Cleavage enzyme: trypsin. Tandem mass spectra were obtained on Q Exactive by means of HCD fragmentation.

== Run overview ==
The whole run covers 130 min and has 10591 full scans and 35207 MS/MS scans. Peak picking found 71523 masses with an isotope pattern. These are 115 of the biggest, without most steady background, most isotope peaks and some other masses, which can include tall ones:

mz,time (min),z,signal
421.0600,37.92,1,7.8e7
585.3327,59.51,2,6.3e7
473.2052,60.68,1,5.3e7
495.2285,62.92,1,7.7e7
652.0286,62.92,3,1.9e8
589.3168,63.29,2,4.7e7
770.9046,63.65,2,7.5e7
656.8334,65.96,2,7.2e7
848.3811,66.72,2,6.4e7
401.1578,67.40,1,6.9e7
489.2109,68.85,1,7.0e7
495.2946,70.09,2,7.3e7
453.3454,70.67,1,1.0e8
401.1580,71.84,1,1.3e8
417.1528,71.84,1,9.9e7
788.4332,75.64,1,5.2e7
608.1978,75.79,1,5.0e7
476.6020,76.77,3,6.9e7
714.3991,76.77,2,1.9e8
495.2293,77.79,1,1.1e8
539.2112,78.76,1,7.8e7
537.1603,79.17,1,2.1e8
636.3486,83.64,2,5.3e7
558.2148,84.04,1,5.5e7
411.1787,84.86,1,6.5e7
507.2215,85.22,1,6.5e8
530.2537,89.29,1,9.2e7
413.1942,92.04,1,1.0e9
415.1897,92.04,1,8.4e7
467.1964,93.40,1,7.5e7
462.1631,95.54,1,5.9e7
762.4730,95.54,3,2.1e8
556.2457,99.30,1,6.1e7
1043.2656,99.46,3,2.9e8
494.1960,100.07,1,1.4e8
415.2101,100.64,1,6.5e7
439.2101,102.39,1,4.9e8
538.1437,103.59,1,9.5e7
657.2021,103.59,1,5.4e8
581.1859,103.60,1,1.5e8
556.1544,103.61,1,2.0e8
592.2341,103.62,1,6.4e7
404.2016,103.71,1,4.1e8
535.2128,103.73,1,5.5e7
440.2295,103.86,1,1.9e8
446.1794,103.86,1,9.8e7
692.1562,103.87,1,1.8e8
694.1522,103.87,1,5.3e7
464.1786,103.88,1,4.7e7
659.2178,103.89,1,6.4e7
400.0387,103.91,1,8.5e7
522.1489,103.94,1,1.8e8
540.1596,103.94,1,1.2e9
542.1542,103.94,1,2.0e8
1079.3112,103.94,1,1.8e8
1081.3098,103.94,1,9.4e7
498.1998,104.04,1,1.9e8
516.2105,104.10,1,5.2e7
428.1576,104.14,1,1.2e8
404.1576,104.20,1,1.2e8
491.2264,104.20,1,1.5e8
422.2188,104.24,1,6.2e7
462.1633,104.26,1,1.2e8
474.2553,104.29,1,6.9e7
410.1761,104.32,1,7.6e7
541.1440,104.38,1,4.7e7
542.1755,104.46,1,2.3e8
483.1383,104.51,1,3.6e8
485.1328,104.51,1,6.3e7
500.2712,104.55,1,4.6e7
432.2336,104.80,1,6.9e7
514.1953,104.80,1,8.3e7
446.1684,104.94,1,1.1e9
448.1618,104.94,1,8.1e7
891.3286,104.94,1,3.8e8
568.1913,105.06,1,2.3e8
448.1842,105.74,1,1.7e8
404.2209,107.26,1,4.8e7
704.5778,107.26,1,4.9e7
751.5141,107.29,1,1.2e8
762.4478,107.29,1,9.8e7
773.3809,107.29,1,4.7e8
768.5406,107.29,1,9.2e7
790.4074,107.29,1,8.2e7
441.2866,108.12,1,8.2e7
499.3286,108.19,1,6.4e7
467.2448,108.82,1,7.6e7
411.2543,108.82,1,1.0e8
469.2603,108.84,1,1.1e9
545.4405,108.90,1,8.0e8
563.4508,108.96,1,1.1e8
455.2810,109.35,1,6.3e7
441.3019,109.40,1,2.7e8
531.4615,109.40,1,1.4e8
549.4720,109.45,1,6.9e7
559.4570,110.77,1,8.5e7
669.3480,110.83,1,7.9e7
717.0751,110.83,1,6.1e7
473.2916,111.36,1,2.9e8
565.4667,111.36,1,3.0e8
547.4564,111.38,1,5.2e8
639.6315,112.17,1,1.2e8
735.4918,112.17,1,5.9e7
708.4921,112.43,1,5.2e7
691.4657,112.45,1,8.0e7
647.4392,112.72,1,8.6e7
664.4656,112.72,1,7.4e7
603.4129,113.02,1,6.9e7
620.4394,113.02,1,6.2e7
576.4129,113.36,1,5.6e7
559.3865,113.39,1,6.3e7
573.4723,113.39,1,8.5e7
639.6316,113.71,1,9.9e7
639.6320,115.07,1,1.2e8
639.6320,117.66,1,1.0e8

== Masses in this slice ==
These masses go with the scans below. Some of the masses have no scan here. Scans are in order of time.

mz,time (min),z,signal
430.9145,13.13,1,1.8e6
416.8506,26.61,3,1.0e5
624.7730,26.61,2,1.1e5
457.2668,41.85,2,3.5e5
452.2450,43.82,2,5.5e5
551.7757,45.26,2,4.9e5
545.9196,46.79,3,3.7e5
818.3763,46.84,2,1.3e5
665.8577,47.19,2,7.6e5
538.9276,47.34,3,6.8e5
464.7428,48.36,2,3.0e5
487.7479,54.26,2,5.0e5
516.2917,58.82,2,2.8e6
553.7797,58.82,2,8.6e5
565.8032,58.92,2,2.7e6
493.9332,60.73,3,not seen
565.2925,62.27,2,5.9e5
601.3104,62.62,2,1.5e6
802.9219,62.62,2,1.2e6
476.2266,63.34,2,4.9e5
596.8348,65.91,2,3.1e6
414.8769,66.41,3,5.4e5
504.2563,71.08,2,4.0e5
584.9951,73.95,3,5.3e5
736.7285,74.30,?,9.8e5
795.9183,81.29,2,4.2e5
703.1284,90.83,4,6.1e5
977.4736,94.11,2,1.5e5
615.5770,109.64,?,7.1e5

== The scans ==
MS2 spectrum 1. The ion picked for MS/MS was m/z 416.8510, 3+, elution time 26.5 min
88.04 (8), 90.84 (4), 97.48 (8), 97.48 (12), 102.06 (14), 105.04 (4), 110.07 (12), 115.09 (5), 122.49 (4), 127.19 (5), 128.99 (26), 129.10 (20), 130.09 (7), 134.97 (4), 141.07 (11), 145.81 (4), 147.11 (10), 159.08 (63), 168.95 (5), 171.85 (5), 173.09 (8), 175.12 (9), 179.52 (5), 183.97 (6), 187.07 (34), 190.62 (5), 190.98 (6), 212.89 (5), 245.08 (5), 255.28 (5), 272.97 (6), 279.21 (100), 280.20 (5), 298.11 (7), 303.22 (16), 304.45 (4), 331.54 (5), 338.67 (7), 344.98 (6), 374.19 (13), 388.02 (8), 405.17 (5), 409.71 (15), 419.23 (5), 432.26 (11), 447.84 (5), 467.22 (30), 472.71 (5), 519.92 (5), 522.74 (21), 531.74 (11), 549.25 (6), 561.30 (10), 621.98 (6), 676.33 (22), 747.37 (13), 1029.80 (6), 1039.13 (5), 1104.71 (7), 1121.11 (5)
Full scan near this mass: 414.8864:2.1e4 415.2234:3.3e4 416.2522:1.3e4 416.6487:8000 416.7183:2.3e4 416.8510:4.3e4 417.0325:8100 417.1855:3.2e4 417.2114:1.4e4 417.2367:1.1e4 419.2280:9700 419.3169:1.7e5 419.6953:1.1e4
Leading candidate: DAEDAADEEKR [firm, 99%]
Identified fragments:
- y1, 175.12
- y2, 303.22
- y3, 432.26
- y4, 561.30
- y5, 676.33
- y5++, 338.67
- y6, 747.37
- y6++, 374.19
- y7++, 409.71
- y8++, 467.22
- y9++, 531.74
- b2, 187.07
- y9-H2O++, 522.74
- b3-H2O, 298.11
- a1, 88.04
- a2, 159.08
- int. ED, 245.08
- Imm-E, 102.06

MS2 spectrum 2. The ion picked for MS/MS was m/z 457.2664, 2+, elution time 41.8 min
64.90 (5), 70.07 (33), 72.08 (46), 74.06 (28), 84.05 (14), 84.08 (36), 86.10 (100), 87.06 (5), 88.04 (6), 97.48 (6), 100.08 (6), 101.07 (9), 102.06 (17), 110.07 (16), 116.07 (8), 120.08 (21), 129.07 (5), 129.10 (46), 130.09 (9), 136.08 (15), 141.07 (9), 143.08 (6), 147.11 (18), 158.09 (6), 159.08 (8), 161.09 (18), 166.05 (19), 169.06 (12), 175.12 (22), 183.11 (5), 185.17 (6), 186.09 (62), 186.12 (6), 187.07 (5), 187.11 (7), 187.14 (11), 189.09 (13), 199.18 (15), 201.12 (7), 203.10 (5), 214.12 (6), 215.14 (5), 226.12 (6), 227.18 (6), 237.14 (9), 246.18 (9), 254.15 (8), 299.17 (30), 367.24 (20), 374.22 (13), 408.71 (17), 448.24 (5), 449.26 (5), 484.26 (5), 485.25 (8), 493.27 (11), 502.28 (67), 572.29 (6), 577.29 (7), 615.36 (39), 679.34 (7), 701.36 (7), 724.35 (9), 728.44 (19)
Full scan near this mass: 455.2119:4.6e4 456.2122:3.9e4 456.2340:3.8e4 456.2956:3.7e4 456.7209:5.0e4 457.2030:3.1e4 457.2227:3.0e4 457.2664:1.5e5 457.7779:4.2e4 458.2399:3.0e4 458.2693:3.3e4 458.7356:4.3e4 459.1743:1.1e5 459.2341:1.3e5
Leading candidate: ANLLQAQR [tentative, 50%]; else ANLIQAQR [tentative, 50%]
Identified fragments for the leading candidate:
- y1, 175.12
- y3, 374.22
- y4, 502.28
- y5, 615.36
- y6, 728.44
- b2, 186.09
- b3, 299.17
- y4-H2O, 484.26
- y4-NH3, 485.25
- b2-NH3, 169.06
- a2, 158.09
- Imm-Q-NH3, 84.05
- Imm-L/I, 86.10
- Imm-N, 87.06
- Imm-Q, 101.07

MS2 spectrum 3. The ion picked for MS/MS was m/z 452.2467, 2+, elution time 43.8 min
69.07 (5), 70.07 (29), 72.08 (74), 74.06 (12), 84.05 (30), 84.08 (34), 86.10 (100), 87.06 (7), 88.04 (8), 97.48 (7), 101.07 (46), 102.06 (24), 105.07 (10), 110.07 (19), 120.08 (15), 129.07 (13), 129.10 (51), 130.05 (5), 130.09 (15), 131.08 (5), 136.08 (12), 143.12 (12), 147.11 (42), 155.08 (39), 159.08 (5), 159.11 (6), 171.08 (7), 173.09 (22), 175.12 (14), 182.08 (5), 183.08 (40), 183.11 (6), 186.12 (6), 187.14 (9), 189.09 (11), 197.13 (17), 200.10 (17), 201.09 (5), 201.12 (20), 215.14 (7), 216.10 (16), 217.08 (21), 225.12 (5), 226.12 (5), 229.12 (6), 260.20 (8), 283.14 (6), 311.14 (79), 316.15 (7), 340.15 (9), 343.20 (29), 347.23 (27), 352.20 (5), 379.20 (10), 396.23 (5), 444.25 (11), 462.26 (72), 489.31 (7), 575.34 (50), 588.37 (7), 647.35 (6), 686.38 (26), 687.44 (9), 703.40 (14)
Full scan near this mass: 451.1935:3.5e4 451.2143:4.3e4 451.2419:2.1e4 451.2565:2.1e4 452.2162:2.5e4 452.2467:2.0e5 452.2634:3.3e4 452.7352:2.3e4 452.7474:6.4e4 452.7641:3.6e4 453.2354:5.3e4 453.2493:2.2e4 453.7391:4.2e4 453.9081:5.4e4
Leading candidate: EAQIDSLK [firm, 99%]
Identified fragments:
- y1, 147.11
- y2, 260.20
- y3, 347.23
- y4, 462.26
- y5, 575.34
- y6, 703.40
- y6++, 352.20
- b2, 201.09
- y1-H2O, 129.10
- y1-NH3, 130.09
- y4-H2O, 444.25
- y6-NH3, 686.38
- y6-H2O++, 343.20
- b2-H2O, 183.08
- b3-H2O, 311.14
- a1, 102.06
- a2, 173.09
- int. SL-H2O, 183.11
- int. AQ, 200.10
- int. SL, 201.12
- int. ID, 229.12
- int. IDS, 316.15
- Imm-E-H2O, 84.05
- Imm-K-NH3, 84.08
- Imm-L/I, 86.10
- Imm-D, 88.04
- Imm-Q, 101.07

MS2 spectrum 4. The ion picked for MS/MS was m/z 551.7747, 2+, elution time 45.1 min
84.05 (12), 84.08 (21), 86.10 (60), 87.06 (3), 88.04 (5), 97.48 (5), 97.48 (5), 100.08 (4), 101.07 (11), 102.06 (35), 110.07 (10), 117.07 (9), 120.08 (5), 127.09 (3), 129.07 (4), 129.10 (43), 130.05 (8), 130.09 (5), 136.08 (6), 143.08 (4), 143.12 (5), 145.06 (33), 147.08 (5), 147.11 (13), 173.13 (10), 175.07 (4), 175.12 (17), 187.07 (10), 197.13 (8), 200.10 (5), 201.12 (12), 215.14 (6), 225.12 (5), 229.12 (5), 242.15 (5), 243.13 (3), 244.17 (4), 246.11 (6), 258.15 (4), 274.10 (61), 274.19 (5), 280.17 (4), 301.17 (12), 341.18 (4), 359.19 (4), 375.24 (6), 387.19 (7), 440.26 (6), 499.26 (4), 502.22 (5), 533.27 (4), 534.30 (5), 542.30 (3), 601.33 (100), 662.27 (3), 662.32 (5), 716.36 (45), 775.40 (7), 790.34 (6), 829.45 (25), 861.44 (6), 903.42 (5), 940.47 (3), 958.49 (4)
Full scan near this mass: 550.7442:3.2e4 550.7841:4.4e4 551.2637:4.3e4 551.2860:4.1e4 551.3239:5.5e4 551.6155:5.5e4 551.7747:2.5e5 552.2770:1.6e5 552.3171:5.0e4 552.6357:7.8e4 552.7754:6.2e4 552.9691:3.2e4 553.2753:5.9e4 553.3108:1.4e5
Leading candidate: SGEIDPETVR [firm, 99%]
Identified fragments:
- y1, 175.12
- y2, 274.19
- y3, 375.24
- y5, 601.33
- y5++, 301.17
- y6, 716.36
- y7, 829.45
- y8, 958.49
- b2, 145.06
- b3, 274.10
- b4, 387.19
- b5, 502.22
- y8-H2O, 940.47
- a2, 117.07
- a3, 246.11
- a4, 359.19
- int. TV-CO, 173.13
- int. GE, 187.07
- int. TV, 201.12
- int. EI-CO, 215.14
- int. EI-H2O, 225.12
- int. ID, 229.12
- int. EI, 243.13
- Imm-E-H2O, 84.05
- Imm-L/I, 86.10
- Imm-D, 88.04
- Imm-E, 102.06

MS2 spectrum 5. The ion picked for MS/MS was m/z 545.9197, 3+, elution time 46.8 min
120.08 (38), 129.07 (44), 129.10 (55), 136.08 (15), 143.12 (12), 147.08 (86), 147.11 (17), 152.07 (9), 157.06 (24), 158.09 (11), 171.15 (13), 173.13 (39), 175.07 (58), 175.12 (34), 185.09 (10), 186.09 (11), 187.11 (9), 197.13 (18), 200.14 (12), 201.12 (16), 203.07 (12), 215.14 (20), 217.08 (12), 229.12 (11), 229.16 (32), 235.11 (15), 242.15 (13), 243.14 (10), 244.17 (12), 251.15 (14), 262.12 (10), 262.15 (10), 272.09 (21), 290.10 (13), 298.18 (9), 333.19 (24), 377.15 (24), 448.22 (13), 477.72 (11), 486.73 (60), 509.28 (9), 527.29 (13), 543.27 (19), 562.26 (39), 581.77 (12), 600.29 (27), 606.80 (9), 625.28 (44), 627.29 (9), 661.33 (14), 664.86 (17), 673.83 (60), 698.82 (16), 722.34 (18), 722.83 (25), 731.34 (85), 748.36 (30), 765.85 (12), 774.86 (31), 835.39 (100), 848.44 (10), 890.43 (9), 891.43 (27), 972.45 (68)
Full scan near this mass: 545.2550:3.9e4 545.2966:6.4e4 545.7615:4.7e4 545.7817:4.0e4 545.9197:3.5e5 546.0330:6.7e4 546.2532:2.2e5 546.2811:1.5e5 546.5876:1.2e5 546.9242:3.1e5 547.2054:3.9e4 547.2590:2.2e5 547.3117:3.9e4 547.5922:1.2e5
Leading candidate: SSDFNIHSSVNDASR [firm, 99%]
Identified fragments:
- y1, 175.12
- y2, 262.15
- y3, 333.19
- y4, 448.22
- y5, 562.26
- y6, 661.33
- y7, 748.36
- y8, 835.39
- y9, 972.45
- y9++, 486.73
- y10++, 543.27
- y11++, 600.29
- y12++, 673.83
- y13++, 731.34
- y14++, 774.86
- b2, 175.07
- b3, 290.10
- y1-NH3, 158.09
- y9-H2O++, 477.72
- y13-H2O++, 722.34
- y13-NH3++, 722.83
- y14-H2O++, 765.85
- b2-H2O, 157.06
- b3-H2O, 272.09
- a2, 147.08
- int. SV, 187.11
- int. SD, 203.07
- int. IH, 251.15
- int. FN, 262.12
- int. DFN, 377.15
- Imm-F, 120.08

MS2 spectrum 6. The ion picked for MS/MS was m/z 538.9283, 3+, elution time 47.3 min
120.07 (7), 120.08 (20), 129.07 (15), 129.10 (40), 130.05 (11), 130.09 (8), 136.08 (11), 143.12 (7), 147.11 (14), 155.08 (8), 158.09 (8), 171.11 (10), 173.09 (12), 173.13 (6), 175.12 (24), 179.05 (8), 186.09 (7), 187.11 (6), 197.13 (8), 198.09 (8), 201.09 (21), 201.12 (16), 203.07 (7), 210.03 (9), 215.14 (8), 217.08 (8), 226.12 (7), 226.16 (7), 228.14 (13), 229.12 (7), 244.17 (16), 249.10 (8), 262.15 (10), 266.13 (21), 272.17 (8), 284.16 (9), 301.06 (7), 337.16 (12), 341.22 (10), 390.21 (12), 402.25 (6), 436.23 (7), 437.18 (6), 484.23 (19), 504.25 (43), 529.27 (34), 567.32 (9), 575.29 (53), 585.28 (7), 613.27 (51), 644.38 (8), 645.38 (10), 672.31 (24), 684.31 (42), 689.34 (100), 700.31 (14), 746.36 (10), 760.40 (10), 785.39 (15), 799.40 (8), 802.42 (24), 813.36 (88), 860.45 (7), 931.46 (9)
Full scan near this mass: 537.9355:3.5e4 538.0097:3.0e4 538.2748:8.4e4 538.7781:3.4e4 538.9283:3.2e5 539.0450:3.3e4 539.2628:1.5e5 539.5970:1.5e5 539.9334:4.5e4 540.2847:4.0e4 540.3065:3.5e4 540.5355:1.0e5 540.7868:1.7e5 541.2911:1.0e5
Leading candidate: HQAFEAELNANQSR [firm, 99%]
Identified fragments:
- y1, 175.12
- y2, 262.15
- y3, 390.21
- y4, 504.25
- y5, 575.29
- y6, 689.34
- y7, 802.42
- y8, 931.46
- b2, 266.13
- b3, 337.16
- b4, 484.23
- b5, 613.27
- b6, 684.31
- b7, 813.36
- y1-NH3, 158.09
- y6-NH3, 672.31
- y7-NH3, 785.39
- b2-NH3, 249.10
- a5, 585.28
- int. EA-CO, 173.09
- int. NA, 186.09
- int. EA, 201.09
- int. LN, 228.14
- Imm-F, 120.08

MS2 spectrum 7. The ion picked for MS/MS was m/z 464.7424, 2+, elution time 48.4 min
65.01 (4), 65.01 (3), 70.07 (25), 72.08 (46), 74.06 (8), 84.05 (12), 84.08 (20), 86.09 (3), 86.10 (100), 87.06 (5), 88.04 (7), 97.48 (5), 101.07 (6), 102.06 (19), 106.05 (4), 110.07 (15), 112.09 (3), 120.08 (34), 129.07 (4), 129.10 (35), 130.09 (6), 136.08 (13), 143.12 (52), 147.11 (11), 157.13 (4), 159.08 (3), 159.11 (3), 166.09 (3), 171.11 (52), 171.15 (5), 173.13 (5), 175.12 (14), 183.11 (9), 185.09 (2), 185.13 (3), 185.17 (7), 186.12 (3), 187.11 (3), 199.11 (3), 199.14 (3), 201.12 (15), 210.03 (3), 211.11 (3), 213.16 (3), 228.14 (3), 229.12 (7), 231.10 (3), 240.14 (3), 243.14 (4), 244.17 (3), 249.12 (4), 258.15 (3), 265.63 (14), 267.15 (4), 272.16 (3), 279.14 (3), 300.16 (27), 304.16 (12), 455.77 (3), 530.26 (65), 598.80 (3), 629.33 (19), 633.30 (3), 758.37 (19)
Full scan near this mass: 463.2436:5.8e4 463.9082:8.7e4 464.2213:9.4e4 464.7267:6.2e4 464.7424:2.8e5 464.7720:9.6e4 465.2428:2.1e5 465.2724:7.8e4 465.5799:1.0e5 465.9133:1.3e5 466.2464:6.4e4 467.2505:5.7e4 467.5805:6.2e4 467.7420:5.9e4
Leading candidate: GLEVPEER [tentative, 50%]
Identified fragments:
- y1, 175.12
- y2, 304.16
- y4, 530.26
- y4++, 265.63
- y5, 629.33
- y6, 758.37
- b2, 171.11
- b3, 300.16
- a2, 143.12
- a3, 272.16
- int. EV-CO, 201.12
- int. EV-H2O, 211.11
- int. EV, 229.12
- int. LE, 243.14
- Imm-P, 70.07
- Imm-V, 72.08
- Imm-E-H2O, 84.05
- Imm-L/I, 86.10
- Imm-E, 102.06
- Imm-R-NH3, 112.09

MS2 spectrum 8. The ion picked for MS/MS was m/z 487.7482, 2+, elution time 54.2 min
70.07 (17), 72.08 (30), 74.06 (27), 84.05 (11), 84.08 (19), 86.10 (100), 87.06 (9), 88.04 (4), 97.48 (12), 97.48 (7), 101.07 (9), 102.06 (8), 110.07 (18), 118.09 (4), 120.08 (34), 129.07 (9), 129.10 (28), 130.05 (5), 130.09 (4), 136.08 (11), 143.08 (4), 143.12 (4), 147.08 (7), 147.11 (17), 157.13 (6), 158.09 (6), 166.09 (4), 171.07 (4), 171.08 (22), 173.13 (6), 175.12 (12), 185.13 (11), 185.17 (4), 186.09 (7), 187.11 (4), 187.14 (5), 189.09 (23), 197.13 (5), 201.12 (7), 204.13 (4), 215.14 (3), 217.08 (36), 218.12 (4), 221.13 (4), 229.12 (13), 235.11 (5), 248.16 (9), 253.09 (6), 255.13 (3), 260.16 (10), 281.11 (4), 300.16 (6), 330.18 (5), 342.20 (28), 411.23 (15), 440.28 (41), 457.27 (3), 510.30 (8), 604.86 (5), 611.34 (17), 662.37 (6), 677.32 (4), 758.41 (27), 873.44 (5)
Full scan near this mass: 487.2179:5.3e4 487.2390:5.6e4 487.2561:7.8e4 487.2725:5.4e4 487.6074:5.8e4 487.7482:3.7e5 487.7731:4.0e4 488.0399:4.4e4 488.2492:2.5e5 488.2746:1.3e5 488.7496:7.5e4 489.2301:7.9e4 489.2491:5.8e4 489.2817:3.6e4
Leading candidate: TDFTVYTK [firm, 99%]
Identified fragments:
- y1, 147.11
- y2, 248.16
- y3, 411.23
- y4, 510.30
- y5, 611.34
- y6, 758.41
- y7, 873.44
- b2, 217.08
- y1-H2O, 129.10
- y1-NH3, 130.09
- a1, 74.06
- a2, 189.09
- Imm-V, 72.08
- Imm-K-NH3, 84.08
- Imm-D, 88.04
- Imm-F, 120.08
- Imm-Y, 136.08

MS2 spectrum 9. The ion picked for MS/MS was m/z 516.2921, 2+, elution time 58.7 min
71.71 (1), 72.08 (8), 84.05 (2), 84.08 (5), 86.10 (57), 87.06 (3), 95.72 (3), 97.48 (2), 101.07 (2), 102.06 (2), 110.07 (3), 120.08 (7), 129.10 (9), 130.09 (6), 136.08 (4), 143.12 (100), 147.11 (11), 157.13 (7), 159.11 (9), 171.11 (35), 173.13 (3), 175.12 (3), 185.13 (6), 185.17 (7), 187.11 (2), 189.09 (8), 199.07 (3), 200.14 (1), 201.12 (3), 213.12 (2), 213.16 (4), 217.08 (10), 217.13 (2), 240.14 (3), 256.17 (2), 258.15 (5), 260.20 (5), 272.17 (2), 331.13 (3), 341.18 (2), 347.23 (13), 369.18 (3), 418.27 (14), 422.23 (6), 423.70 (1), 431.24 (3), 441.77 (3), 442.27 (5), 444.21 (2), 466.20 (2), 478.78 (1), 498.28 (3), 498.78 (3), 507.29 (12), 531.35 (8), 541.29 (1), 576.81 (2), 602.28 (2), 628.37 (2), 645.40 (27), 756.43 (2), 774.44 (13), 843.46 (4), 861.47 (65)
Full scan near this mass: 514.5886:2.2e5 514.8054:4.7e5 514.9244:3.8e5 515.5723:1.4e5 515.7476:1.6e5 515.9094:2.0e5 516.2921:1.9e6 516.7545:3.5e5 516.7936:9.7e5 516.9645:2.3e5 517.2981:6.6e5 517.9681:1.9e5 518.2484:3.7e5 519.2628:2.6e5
Leading candidate: GLSENIASLK [firm, 99%]
Identified fragments:
- y1, 147.11
- y2, 260.20
- y3, 347.23
- y4, 418.27
- y5, 531.35
- y6, 645.40
- y7, 774.44
- y8, 861.47
- y8++, 431.24
- b2, 171.11
- b3, 258.15
- y1-H2O, 129.10
- y1-NH3, 130.09
- y6-NH3, 628.37
- y7-H2O, 756.43
- y8-H2O, 843.46
- y8-H2O++, 422.23
- y9-H2O++, 478.78
- b3-H2O, 240.14
- b4-H2O, 369.18
- a2, 143.12
- precursor-H2O++, 507.29
- int. IA-CO, 157.13
- int. LS-CO, 173.13
- int. IA, 185.13
- int. SE-CO, 189.09
- int. SE-H2O, 199.07
- int. LS, 201.12
- int. SE, 217.08
- int. SEN, 331.13
- int. LSEN, 444.21
- Imm-E-H2O, 84.05
- Imm-K-NH3, 84.08
- Imm-L/I, 86.10
- Imm-N, 87.06
- Imm-E, 102.06

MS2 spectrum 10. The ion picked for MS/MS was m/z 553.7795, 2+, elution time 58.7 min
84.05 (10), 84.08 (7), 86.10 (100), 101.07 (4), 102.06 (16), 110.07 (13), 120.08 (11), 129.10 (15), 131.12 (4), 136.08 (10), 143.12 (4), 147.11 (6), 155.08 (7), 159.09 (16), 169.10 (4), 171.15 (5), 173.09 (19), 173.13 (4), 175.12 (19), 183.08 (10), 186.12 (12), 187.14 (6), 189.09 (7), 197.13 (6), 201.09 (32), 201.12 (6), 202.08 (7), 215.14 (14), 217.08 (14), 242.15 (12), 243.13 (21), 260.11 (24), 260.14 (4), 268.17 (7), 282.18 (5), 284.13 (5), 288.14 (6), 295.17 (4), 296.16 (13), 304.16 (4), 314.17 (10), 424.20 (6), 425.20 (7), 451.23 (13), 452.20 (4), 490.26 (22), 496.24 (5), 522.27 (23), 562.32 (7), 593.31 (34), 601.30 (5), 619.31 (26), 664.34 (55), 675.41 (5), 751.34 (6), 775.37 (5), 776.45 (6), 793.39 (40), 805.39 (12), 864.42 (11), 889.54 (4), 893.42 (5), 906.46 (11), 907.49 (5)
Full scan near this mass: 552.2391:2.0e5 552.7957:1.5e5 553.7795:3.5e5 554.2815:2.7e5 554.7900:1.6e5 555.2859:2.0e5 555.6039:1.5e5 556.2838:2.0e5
Leading candidate: EALEAAAFER [firm, 99%]
Identified fragments:
- y1, 175.12
- y2, 304.16
- y3, 451.23
- y4, 522.27
- y5, 593.31
- y6, 664.34
- y7, 793.39
- b2, 201.09
- b3, 314.17
- y7-H2O, 775.37
- b2-H2O, 183.08
- b3-H2O, 296.16
- b4-H2O, 425.20
- b5-H2O, 496.24
- a1, 102.06
- a2, 173.09
- int. LE-CO, 215.14
- int. LE, 243.13
- Imm-E-H2O, 84.05
- Imm-L/I, 86.10
- Imm-F, 120.08

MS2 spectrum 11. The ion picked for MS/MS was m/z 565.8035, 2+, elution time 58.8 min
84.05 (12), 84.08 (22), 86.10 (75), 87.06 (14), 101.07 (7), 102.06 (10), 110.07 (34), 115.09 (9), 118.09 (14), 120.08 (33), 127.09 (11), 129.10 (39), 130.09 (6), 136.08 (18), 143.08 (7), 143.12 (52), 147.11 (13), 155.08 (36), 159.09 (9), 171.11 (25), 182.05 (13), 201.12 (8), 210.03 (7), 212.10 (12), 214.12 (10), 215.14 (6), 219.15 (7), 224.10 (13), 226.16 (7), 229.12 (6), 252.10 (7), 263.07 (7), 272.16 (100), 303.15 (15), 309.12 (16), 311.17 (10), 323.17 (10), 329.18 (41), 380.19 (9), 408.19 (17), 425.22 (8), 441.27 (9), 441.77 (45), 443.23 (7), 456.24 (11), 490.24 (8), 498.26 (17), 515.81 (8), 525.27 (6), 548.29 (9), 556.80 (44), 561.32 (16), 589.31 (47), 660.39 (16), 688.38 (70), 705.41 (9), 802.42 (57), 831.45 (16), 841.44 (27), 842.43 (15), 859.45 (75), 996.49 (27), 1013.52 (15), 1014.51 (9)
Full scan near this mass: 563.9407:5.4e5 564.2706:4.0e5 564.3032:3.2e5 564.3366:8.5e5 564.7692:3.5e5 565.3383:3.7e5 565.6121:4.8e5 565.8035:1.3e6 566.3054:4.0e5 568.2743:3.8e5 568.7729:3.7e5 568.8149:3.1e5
Leading candidate: ARDFVVNGPGV [firm, 99%]
Identified fragments:
- y1, 118.09
- y3, 272.16
- y4, 329.18
- y5, 443.23
- b4, 490.24
- b5, 589.31
- b6, 688.38
- b7, 802.42
- b8, 859.45
- b10, 1013.52
- y4-H2O, 311.17
- y6-NH3, 525.27
- b8-H2O, 841.44
- b10-NH3, 996.49
- b10-H2O++, 498.26
- a5, 561.32
- a6, 660.39
- a8, 831.45
- precursor-H2O++, 556.80
- int. GP-CO, 127.09
- int. GP, 155.08
- int. GPG, 212.10
- int. VN, 214.12
- Imm-N, 87.06
- Imm-F, 120.08

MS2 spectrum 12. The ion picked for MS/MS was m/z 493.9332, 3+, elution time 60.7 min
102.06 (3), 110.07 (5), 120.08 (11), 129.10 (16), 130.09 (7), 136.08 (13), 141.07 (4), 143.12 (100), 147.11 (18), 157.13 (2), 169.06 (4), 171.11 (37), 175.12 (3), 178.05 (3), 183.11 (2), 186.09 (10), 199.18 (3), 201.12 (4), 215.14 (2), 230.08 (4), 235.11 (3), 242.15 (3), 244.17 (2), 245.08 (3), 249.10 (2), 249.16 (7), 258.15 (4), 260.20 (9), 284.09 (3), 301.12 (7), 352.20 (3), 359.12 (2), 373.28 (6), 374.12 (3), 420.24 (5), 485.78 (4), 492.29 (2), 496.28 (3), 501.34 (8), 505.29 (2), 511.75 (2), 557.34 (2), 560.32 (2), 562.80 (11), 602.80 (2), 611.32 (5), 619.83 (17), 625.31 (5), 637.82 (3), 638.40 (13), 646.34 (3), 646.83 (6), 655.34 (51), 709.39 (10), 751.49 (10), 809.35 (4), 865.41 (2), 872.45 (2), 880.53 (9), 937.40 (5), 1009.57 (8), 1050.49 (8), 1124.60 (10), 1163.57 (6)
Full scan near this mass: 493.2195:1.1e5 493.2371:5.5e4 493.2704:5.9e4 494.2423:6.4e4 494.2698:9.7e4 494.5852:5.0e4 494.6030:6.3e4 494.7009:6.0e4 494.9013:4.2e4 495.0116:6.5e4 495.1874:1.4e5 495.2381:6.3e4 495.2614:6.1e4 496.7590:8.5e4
Leading candidate: AVANDEELHQLLK [firm, 99%]
Identified fragments:
- y1, 147.11
- y2, 260.20
- y3, 373.28
- y4, 501.34
- y5, 638.40
- y6, 751.49
- y7, 880.53
- y8, 1009.57
- y8++, 505.29
- y9, 1124.60
- y9++, 562.80
- y10++, 619.83
- y11++, 655.34
- b2, 171.11
- b3, 242.15
- y1-H2O, 129.10
- y1-NH3, 130.09
- y8-H2O++, 496.28
- y10-NH3++, 611.32
- y11-H2O++, 646.34
- y11-NH3++, 646.83
- a2, 143.12
- int. AN, 186.09
- int. ND, 230.08
- int. DE, 245.08
- int. AND, 301.12
- int. NDE, 359.12
- int. DEE, 374.12
- int. LHQL, 492.29
- Imm-E, 102.06
- Imm-H, 110.07

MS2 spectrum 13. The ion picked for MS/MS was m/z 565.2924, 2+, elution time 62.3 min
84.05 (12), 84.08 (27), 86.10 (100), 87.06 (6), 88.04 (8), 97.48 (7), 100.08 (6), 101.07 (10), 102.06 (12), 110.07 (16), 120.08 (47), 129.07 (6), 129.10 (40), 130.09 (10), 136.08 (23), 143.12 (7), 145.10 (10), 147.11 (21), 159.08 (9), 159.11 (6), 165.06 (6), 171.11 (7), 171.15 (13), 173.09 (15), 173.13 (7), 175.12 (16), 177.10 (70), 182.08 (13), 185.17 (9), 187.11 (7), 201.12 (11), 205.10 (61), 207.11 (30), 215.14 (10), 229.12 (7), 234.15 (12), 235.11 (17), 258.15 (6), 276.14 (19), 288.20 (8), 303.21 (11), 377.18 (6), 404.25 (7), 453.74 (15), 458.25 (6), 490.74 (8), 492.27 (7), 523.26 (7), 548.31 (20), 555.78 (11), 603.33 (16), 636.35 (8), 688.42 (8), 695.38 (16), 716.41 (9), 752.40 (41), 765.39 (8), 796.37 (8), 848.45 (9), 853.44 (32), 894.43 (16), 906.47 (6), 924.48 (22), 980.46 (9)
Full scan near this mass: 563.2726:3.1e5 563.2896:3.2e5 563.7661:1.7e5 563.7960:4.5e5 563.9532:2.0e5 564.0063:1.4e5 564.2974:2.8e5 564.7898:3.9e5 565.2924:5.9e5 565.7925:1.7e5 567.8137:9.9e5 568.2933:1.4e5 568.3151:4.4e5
Leading candidate: GFATGFGSGLSK via the M+1 peak [firm, 99%]
Identified fragments:
- y1, 147.11
- y2, 234.15
- y4, 404.25
- y6, 548.31
- y7, 695.38
- y8, 752.40
- y9, 853.44
- y10, 924.48
- b2, 205.10
- b3, 276.14
- b4, 377.18
- y1-H2O, 129.10
- y1-NH3, 130.09
- y10-H2O, 906.47
- y10-H2O++, 453.74
- a2, 177.10
- precursor-H2O++, 555.78
- int. GL-CO, 143.12
- int. AT-CO, 145.10
- int. TG, 159.08
- int. GL, 171.11
- int. AT, 173.09
- int. LS-CO, 173.13
- int. LS, 201.12
- int. SGL, 258.15
- Imm-K-NH3, 84.08
- Imm-L/I, 86.10
- Imm-F, 120.08

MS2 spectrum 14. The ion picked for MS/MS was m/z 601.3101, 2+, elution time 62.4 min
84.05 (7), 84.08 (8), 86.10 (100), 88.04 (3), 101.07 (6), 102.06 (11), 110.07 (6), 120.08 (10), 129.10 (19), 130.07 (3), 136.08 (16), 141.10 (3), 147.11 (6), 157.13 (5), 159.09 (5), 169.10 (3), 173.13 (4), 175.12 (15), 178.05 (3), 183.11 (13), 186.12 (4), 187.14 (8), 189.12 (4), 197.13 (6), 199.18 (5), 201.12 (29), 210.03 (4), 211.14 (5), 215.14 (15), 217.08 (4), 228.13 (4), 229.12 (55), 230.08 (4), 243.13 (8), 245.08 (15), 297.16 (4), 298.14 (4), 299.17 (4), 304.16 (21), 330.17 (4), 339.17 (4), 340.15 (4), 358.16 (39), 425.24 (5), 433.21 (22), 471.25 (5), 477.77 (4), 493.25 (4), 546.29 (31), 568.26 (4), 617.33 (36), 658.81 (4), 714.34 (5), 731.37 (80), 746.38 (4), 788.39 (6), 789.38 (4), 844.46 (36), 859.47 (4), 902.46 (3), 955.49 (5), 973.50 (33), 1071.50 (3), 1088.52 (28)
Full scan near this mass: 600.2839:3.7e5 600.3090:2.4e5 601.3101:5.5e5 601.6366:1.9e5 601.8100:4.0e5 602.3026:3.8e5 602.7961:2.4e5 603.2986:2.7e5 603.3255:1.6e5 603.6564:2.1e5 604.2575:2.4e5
Leading candidate: LDELNALEER [firm, 99%]
Identified fragments:
- y1, 175.12
- y2, 304.16
- y3, 433.21
- y4, 546.29
- y5, 617.33
- y6, 731.37
- y7, 844.46
- y8, 973.50
- y9, 1088.52
- b2, 229.12
- b3, 358.16
- b4, 471.25
- y6-NH3, 714.34
- y8-H2O, 955.49
- y9-NH3, 1071.50
- b3-H2O, 340.15
- b5-NH3, 568.26
- a2, 201.12
- a3, 330.17
- int. EL-CO, 215.14
- int. DE-CO, 217.08
- int. LN, 228.13
- int. EL, 243.13
- int. DE, 245.08
- int. LNA, 299.17
- Imm-E-H2O, 84.05
- Imm-L/I, 86.10
- Imm-D, 88.04
- Imm-E, 102.06

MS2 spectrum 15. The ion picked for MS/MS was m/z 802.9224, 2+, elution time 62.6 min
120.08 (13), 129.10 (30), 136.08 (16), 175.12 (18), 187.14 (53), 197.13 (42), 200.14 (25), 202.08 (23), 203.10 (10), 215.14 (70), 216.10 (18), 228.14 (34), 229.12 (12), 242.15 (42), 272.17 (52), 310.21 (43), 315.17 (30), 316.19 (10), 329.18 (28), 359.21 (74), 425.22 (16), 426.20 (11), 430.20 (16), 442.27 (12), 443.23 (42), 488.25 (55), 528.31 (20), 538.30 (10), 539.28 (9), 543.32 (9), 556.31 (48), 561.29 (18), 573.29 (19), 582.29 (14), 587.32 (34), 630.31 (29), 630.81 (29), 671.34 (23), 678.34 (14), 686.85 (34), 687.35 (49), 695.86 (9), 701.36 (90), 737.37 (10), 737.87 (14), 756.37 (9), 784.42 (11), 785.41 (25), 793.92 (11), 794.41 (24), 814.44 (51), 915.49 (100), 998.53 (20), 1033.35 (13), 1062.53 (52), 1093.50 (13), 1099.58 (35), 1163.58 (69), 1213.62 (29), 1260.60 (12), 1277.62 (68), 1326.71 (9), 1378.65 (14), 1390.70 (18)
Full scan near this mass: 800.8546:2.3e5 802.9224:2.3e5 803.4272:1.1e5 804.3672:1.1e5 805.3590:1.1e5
Leading candidate: ITLNTM[Oxidation]TLNVESPR [firm, 99%]
Identified fragments:
- y1, 175.12
- y2, 272.17
- y3, 359.21
- y4, 488.25
- y5, 587.32
- y6, 701.36
- y7, 814.44
- y8, 915.49
- y9, 1062.53
- y10, 1163.58
- y10++, 582.29
- y11, 1277.62
- y12, 1390.70
- y12++, 695.86
- b2, 215.14
- b4, 442.27
- b5, 543.32
- y9-CH4SO, 998.53
- y10-H2O++, 573.29
- y11-CH4SO, 1213.62
- y11-NH3, 1260.60
- y11-H2O++, 630.31
- y11-NH3++, 630.81
- y12-CH4SO, 1326.71
- y12-H2O++, 686.85
- y12-NH3++, 687.35
- y13-H2O++, 737.37
- y13-NH3++, 737.87
- b2-H2O, 197.13
- b3-H2O, 310.21
- b10-H2O, 1099.58
- a2, 187.14
- precursor-H2O++, 793.92
- precursor-NH3++, 794.41
- int. LN-CO, 200.14
- int. NT, 216.10
- int. LN, 228.14
- int. VE, 229.12
- int. TLN, 329.18
- int. NVES, 430.20

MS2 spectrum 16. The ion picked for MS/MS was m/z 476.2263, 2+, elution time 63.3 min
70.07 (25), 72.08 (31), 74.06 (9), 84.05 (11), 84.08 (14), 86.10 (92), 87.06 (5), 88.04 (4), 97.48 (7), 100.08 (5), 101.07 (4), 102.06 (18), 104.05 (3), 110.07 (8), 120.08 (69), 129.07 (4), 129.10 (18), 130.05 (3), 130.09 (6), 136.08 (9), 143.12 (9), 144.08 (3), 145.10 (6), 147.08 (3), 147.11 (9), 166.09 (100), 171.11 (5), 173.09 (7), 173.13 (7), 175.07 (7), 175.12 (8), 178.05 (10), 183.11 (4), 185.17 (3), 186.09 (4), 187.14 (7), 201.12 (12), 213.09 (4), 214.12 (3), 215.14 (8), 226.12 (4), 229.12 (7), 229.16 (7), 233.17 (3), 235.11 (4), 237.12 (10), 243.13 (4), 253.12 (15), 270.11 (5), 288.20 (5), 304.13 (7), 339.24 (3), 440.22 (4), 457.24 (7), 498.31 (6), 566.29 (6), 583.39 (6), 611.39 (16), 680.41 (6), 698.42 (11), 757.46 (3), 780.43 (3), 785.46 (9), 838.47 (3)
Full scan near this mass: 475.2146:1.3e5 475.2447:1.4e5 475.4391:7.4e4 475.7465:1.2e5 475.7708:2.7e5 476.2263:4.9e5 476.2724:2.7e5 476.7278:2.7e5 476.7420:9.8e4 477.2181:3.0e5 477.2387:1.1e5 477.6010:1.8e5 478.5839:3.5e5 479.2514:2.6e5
Leading candidate: TAANVEEAF [good, 95%]
Identified fragments:
- y1, 166.09
- y2, 237.12
- b2, 173.09
- b5, 457.24
- b3-H2O, 226.12
- b5-NH3, 440.22
- a1, 74.06
- a2, 145.10
- Imm-V, 72.08
- Imm-E-H2O, 84.05
- Imm-N, 87.06
- Imm-E, 102.06
- Imm-F, 120.08

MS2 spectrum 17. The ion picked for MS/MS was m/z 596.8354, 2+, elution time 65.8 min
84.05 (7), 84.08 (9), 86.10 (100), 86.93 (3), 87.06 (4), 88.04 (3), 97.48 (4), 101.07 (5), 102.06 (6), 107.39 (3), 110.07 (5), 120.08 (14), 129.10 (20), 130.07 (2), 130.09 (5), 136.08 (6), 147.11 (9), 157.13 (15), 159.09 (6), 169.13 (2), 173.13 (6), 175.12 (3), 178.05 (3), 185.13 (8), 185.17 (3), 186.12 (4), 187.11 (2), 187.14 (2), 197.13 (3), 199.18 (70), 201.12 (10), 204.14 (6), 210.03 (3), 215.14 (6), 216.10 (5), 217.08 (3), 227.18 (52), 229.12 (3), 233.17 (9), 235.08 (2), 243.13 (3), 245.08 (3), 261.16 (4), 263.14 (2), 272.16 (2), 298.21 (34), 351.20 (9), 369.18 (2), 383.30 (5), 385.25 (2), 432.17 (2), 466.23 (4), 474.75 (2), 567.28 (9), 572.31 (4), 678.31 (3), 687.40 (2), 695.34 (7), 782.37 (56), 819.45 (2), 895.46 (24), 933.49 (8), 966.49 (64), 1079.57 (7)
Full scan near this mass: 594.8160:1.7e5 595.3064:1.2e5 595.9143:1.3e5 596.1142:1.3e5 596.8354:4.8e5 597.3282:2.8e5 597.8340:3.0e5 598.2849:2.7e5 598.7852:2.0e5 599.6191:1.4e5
Leading candidate: LLAISQTDFGK [firm, 99%]
Identified fragments:
- y1, 147.11
- y2, 204.14
- y3, 351.20
- y4, 466.23
- y5, 567.28
- y6, 695.34
- y7, 782.37
- y8, 895.46
- y9, 966.49
- y10, 1079.57
- b2, 227.18
- b3, 298.21
- y1-H2O, 129.10
- y1-NH3, 130.09
- y2-H2O, 186.12
- y2-NH3, 187.11
- y6-NH3, 678.31
- y9-H2O++, 474.75
- a2, 199.18
- int. LA-CO, 157.13
- int. IS-CO, 173.13
- int. LA, 185.13
- int. IS, 201.12
- int. SQ, 216.10
- int. TD, 217.08
- int. AIS, 272.16
- int. LAIS, 385.25
- int. SQTD, 432.17
- Imm-Q-NH3, 84.05
- Imm-K-NH3, 84.08
- Imm-L/I, 86.10
- Imm-D, 88.04
- Imm-Q, 101.07
- Imm-F, 120.08

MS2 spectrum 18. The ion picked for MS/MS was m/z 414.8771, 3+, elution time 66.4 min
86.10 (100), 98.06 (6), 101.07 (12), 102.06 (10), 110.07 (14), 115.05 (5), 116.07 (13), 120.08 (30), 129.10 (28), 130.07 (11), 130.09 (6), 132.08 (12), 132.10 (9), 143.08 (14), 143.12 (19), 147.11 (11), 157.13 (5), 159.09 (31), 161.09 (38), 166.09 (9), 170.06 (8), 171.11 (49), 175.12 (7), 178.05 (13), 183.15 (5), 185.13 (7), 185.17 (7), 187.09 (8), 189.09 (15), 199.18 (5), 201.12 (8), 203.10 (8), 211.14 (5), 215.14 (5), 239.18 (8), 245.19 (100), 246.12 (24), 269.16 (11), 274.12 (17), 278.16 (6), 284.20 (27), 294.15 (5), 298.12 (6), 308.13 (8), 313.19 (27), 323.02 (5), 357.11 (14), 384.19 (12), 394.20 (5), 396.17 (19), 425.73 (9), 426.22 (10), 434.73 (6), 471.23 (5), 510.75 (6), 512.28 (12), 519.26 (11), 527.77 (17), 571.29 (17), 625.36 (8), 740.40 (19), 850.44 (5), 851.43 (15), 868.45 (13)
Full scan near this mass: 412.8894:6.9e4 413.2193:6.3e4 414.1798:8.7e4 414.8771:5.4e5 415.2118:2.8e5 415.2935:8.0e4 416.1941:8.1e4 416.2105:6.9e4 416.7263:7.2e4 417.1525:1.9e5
Leading candidate: TSWQDLKDHL [firm, 99%]
Identified fragments:
- y1, 132.10
- y2, 269.16
- y3, 384.19
- y4, 512.28
- y5, 625.36
- y5++, 313.19
- y6, 740.40
- y7, 868.45
- y7++, 434.73
- y8++, 527.77
- y9++, 571.29
- b2, 189.09
- y7-H2O, 850.44
- y7-NH3, 851.43
- y7-H2O++, 425.73
- y7-NH3++, 426.22
- y8-NH3++, 519.26
- a2, 161.09
- int. SW-CO, 246.12
- int. SW, 274.12
- Imm-L/I, 86.10
- Imm-Q, 101.07
- Imm-H, 110.07
- Imm-W, 159.09

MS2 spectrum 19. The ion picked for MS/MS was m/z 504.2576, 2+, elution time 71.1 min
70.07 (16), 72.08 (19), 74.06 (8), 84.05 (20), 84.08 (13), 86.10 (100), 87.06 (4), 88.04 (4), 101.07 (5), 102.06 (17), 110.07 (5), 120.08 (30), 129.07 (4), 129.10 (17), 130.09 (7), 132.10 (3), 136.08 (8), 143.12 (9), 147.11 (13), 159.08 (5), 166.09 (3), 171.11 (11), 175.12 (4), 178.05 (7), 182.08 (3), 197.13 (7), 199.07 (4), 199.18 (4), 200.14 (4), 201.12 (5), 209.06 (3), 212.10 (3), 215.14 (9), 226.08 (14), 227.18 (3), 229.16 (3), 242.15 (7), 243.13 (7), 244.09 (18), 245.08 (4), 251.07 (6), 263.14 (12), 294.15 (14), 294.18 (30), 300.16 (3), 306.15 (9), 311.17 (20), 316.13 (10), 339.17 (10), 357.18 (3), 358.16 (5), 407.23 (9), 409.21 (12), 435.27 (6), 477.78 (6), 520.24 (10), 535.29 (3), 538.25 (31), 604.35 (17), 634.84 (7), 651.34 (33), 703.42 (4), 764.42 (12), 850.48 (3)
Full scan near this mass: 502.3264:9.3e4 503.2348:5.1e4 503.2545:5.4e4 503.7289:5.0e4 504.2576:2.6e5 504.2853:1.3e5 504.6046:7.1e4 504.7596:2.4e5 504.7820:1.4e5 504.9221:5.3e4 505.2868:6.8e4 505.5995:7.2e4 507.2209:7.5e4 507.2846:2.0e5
Leading candidate: ENILEDFK [firm, 99%]
Identified fragments:
- y1, 147.11
- y2, 294.18
- y3, 409.21
- y4, 538.25
- y5, 651.34
- y6, 764.42
- b2, 244.09
- b3, 357.18
- y1-H2O, 129.10
- y1-NH3, 130.09
- y4-H2O, 520.24
- b2-H2O, 226.08
- b3-H2O, 339.17
- a1, 102.06
- int. IL-CO, 199.18
- int. LE-CO, 215.14
- int. IL, 227.18
- int. LE, 243.13
- int. ED, 245.08
- int. LED, 358.16
- Imm-E-H2O, 84.05
- Imm-K-NH3, 84.08
- Imm-L/I, 86.10
- Imm-N, 87.06
- Imm-D, 88.04
- Imm-F, 120.08

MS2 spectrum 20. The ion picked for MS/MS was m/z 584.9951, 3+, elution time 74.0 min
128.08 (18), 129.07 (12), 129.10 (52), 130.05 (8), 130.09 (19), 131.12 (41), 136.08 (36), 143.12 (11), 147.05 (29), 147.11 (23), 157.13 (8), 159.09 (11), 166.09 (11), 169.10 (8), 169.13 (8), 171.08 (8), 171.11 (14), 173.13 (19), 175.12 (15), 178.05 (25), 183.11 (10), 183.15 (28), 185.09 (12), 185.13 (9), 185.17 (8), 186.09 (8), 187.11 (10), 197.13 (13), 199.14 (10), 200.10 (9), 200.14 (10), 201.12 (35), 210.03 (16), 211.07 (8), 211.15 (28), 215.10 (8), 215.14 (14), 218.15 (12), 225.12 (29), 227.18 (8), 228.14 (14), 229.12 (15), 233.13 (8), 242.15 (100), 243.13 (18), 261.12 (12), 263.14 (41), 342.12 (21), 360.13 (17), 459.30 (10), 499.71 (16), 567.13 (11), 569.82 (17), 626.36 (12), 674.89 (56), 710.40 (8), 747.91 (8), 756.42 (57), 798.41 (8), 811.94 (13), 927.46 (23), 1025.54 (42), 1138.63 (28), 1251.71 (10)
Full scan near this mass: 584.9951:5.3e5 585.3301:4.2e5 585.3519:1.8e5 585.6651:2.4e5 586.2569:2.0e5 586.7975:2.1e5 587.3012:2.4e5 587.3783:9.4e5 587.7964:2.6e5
Leading candidate: LQYPLLSDLNHQIAK [firm, 99%]
Identified fragments:
- y1, 147.11
- y2, 218.15
- y4, 459.30
- y6, 710.40
- y9, 1025.54
- y10, 1138.63
- y10++, 569.82
- y11, 1251.71
- y11++, 626.36
- y12++, 674.89
- y13++, 756.42
- b2, 242.15
- y1-H2O, 129.10
- y1-NH3, 130.09
- y2-H2O, 200.14
- y2-NH3, 201.12
- y13-NH3++, 747.91
- y14-NH3++, 811.94
- b2-NH3, 225.12
- int. IA-CO, 157.13
- int. PL-CO, 183.15
- int. IA, 185.13
- int. PL, 211.15
- int. LL, 227.18
- int. LN, 228.14
- int. DL, 229.12
- int. YP-CO, 233.13
- int. YP, 261.12
- Imm-Y, 136.08

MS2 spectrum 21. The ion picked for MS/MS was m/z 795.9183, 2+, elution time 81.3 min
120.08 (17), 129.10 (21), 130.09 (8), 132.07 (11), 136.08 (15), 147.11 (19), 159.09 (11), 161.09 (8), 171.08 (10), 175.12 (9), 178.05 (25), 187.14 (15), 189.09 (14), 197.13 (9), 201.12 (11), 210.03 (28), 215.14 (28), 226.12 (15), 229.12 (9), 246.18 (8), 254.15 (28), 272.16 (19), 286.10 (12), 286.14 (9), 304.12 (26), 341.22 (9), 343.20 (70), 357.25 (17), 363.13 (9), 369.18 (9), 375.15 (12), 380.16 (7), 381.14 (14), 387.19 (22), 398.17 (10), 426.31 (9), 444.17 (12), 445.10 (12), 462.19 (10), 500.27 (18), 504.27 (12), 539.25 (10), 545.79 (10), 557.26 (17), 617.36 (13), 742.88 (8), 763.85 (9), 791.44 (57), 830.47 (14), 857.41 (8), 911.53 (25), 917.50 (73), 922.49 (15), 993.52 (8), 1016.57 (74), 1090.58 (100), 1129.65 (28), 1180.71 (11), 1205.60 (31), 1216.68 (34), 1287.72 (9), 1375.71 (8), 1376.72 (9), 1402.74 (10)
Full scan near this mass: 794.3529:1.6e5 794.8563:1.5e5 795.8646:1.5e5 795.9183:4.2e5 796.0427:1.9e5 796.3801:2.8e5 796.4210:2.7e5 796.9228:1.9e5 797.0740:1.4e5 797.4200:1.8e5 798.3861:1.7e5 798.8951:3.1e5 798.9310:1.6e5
Leading candidate: STDASLVSNVLEEVK [firm, 99%]
Identified fragments:
- y1, 147.11
- y2, 246.18
- y4, 504.27
- y5, 617.36
- y7, 830.47
- y8, 917.50
- y9, 1016.57
- y10, 1129.65
- y11, 1216.68
- y12, 1287.72
- y13, 1402.74
- b2, 189.09
- b3, 304.12
- b4, 375.15
- b5, 462.19
- y1-H2O, 129.10
- y1-NH3, 130.09
- y9-NH3++, 500.27
- b2-H2O, 171.08
- b3-H2O, 286.10
- b5-H2O, 444.17
- b6-H2O, 557.26
- a2, 161.09
- int. ASL-H2O, 254.15
- int. ASL, 272.16
- int. DASL, 387.19

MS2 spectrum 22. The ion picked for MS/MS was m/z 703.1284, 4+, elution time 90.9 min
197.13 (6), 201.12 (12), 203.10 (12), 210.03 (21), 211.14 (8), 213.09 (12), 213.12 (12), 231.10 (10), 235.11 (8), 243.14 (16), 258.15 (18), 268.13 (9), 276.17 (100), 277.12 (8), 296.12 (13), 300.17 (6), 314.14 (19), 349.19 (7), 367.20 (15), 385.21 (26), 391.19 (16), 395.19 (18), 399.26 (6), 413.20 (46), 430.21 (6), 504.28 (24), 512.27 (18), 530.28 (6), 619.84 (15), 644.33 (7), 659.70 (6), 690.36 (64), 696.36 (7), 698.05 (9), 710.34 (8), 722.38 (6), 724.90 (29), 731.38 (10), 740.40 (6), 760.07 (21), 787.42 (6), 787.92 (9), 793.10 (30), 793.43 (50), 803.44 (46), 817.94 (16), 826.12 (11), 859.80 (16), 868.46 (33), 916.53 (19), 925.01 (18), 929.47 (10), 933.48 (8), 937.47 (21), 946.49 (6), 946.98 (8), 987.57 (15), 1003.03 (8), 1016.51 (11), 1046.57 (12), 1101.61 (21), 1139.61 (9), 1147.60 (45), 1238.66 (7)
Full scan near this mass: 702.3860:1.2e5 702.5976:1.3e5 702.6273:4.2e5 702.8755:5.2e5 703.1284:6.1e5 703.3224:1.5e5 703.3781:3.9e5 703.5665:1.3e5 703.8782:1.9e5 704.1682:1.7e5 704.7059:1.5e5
Leading candidate: ETTVVWDKITGEPLHNAIIWLDTR via the M+2 peak [firm, 99%]
Identified fragments:
- y2, 276.17
- y3, 391.19
- y4, 504.28
- y5, 690.36
- y6, 803.44
- y7, 916.53
- y8, 987.57
- y9, 1101.61
- y10, 1238.66
- y10++, 619.84
- y12++, 724.90
- y14++, 817.94
- y15++, 868.46
- y16++, 925.01
- y17+++, 659.70
- y18++, 1046.57
- y18+++, 698.05
- y19++, 1139.61
- y19+++, 760.07
- y20+++, 793.10
- y21+++, 826.12
- y22+++, 859.80
- b2, 231.10
- b5, 530.28
- b17++, 946.49
- b18++, 1003.03
- b2-H2O, 213.09
- b3-H2O, 314.14
- b4-H2O, 413.20
- b5-H2O, 512.27
- b17-H2O++, 937.47
- a2, 203.10
- int. TV, 201.12
- int. PL, 211.14
- int. IW, 300.17
- int. WDK, 430.21
- y20+++ isotope, 793.43
- b17++ isotope, 946.98

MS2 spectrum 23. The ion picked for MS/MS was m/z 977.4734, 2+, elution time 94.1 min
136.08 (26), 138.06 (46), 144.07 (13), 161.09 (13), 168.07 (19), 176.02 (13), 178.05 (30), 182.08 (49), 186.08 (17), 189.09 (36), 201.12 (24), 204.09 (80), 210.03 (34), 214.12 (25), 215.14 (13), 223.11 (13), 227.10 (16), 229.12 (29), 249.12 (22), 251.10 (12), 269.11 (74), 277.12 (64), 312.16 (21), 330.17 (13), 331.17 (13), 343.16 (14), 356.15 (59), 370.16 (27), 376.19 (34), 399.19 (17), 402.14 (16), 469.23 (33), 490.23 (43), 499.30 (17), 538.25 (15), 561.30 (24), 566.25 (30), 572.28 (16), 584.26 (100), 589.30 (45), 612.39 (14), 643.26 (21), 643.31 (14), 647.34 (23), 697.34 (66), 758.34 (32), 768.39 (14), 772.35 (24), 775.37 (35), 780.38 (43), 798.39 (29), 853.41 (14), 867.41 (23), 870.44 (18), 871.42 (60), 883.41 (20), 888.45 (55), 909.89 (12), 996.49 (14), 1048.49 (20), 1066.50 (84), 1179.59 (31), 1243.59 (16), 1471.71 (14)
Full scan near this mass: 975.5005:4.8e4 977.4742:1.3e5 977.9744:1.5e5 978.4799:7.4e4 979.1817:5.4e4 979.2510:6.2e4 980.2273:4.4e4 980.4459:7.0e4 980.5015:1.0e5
Leading candidate: FEVNVGELPEEIDLTSY [firm, 99%]
Identified fragments:
- y1, 182.08
- y2, 269.11
- y3, 370.16
- y9, 1066.50
- y10, 1179.59
- b2, 277.12
- b3, 376.19
- b4, 490.23
- b5, 589.30
- b7, 775.37
- b8, 888.45
- b11, 1243.59
- b13, 1471.71
- y2-H2O, 251.10
- y9-H2O, 1048.49
- b5-NH3, 572.28
- b7-NH3, 758.34
- b8-H2O, 870.44
- b8-NH3, 871.42
- a2, 249.12
- a5, 561.30
- int. TS-CO, 161.09
- int. TS, 189.09
- int. EV-CO, 201.12
- int. VN, 214.12
- int. LT, 215.14
- int. PE, 227.10
- int. EV, 229.12
- int. DLT-H2O, 312.16
- int. DLT, 330.17
- int. EVN, 343.16
- int. PEE, 356.15
- int. ELPE, 469.23
- int. PEEID, 584.26
- int. PEEIDL, 697.34
- Imm-Y, 136.08

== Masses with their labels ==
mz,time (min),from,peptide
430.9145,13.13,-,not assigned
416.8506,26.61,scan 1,DAEDAADEEKR
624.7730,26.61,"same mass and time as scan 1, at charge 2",DAEDAADEEKR
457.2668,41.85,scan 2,ANLLQAQR (I or L uncertain)
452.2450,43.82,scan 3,EAQIDSLK
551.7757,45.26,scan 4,SGEIDPETVR
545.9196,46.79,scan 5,SSDFNIHSSVNDASR
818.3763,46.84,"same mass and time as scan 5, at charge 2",SSDFNIHSSVNDASR
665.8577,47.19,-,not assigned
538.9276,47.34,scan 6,HQAFEAELNANQSR
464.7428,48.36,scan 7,GLEVPEER (uncertain)
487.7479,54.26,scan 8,TDFTVYTK
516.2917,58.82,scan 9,GLSENIASLK
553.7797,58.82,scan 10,EALEAAAFER
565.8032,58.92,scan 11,ARDFVVNGPGV
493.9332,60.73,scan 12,AVANDEELHQLLK
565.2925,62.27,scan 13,GFATGFGSGLSK via the M+1 peak
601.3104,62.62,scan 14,LDELNALEER
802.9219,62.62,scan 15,ITLNTM[Oxidation]TLNVESPR
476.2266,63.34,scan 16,TAANVEEAF
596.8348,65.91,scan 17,LLAISQTDFGK
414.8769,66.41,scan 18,TSWQDLKDHL
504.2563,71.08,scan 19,ENILEDFK
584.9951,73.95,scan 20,LQYPLLSDLNHQIAK
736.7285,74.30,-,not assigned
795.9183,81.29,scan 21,STDASLVSNVLEEVK
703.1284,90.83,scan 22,ETTVVWDKITGEPLHNAIIWLDTR via the M+2 peak
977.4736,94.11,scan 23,FEVNVGELPEEIDLTSY
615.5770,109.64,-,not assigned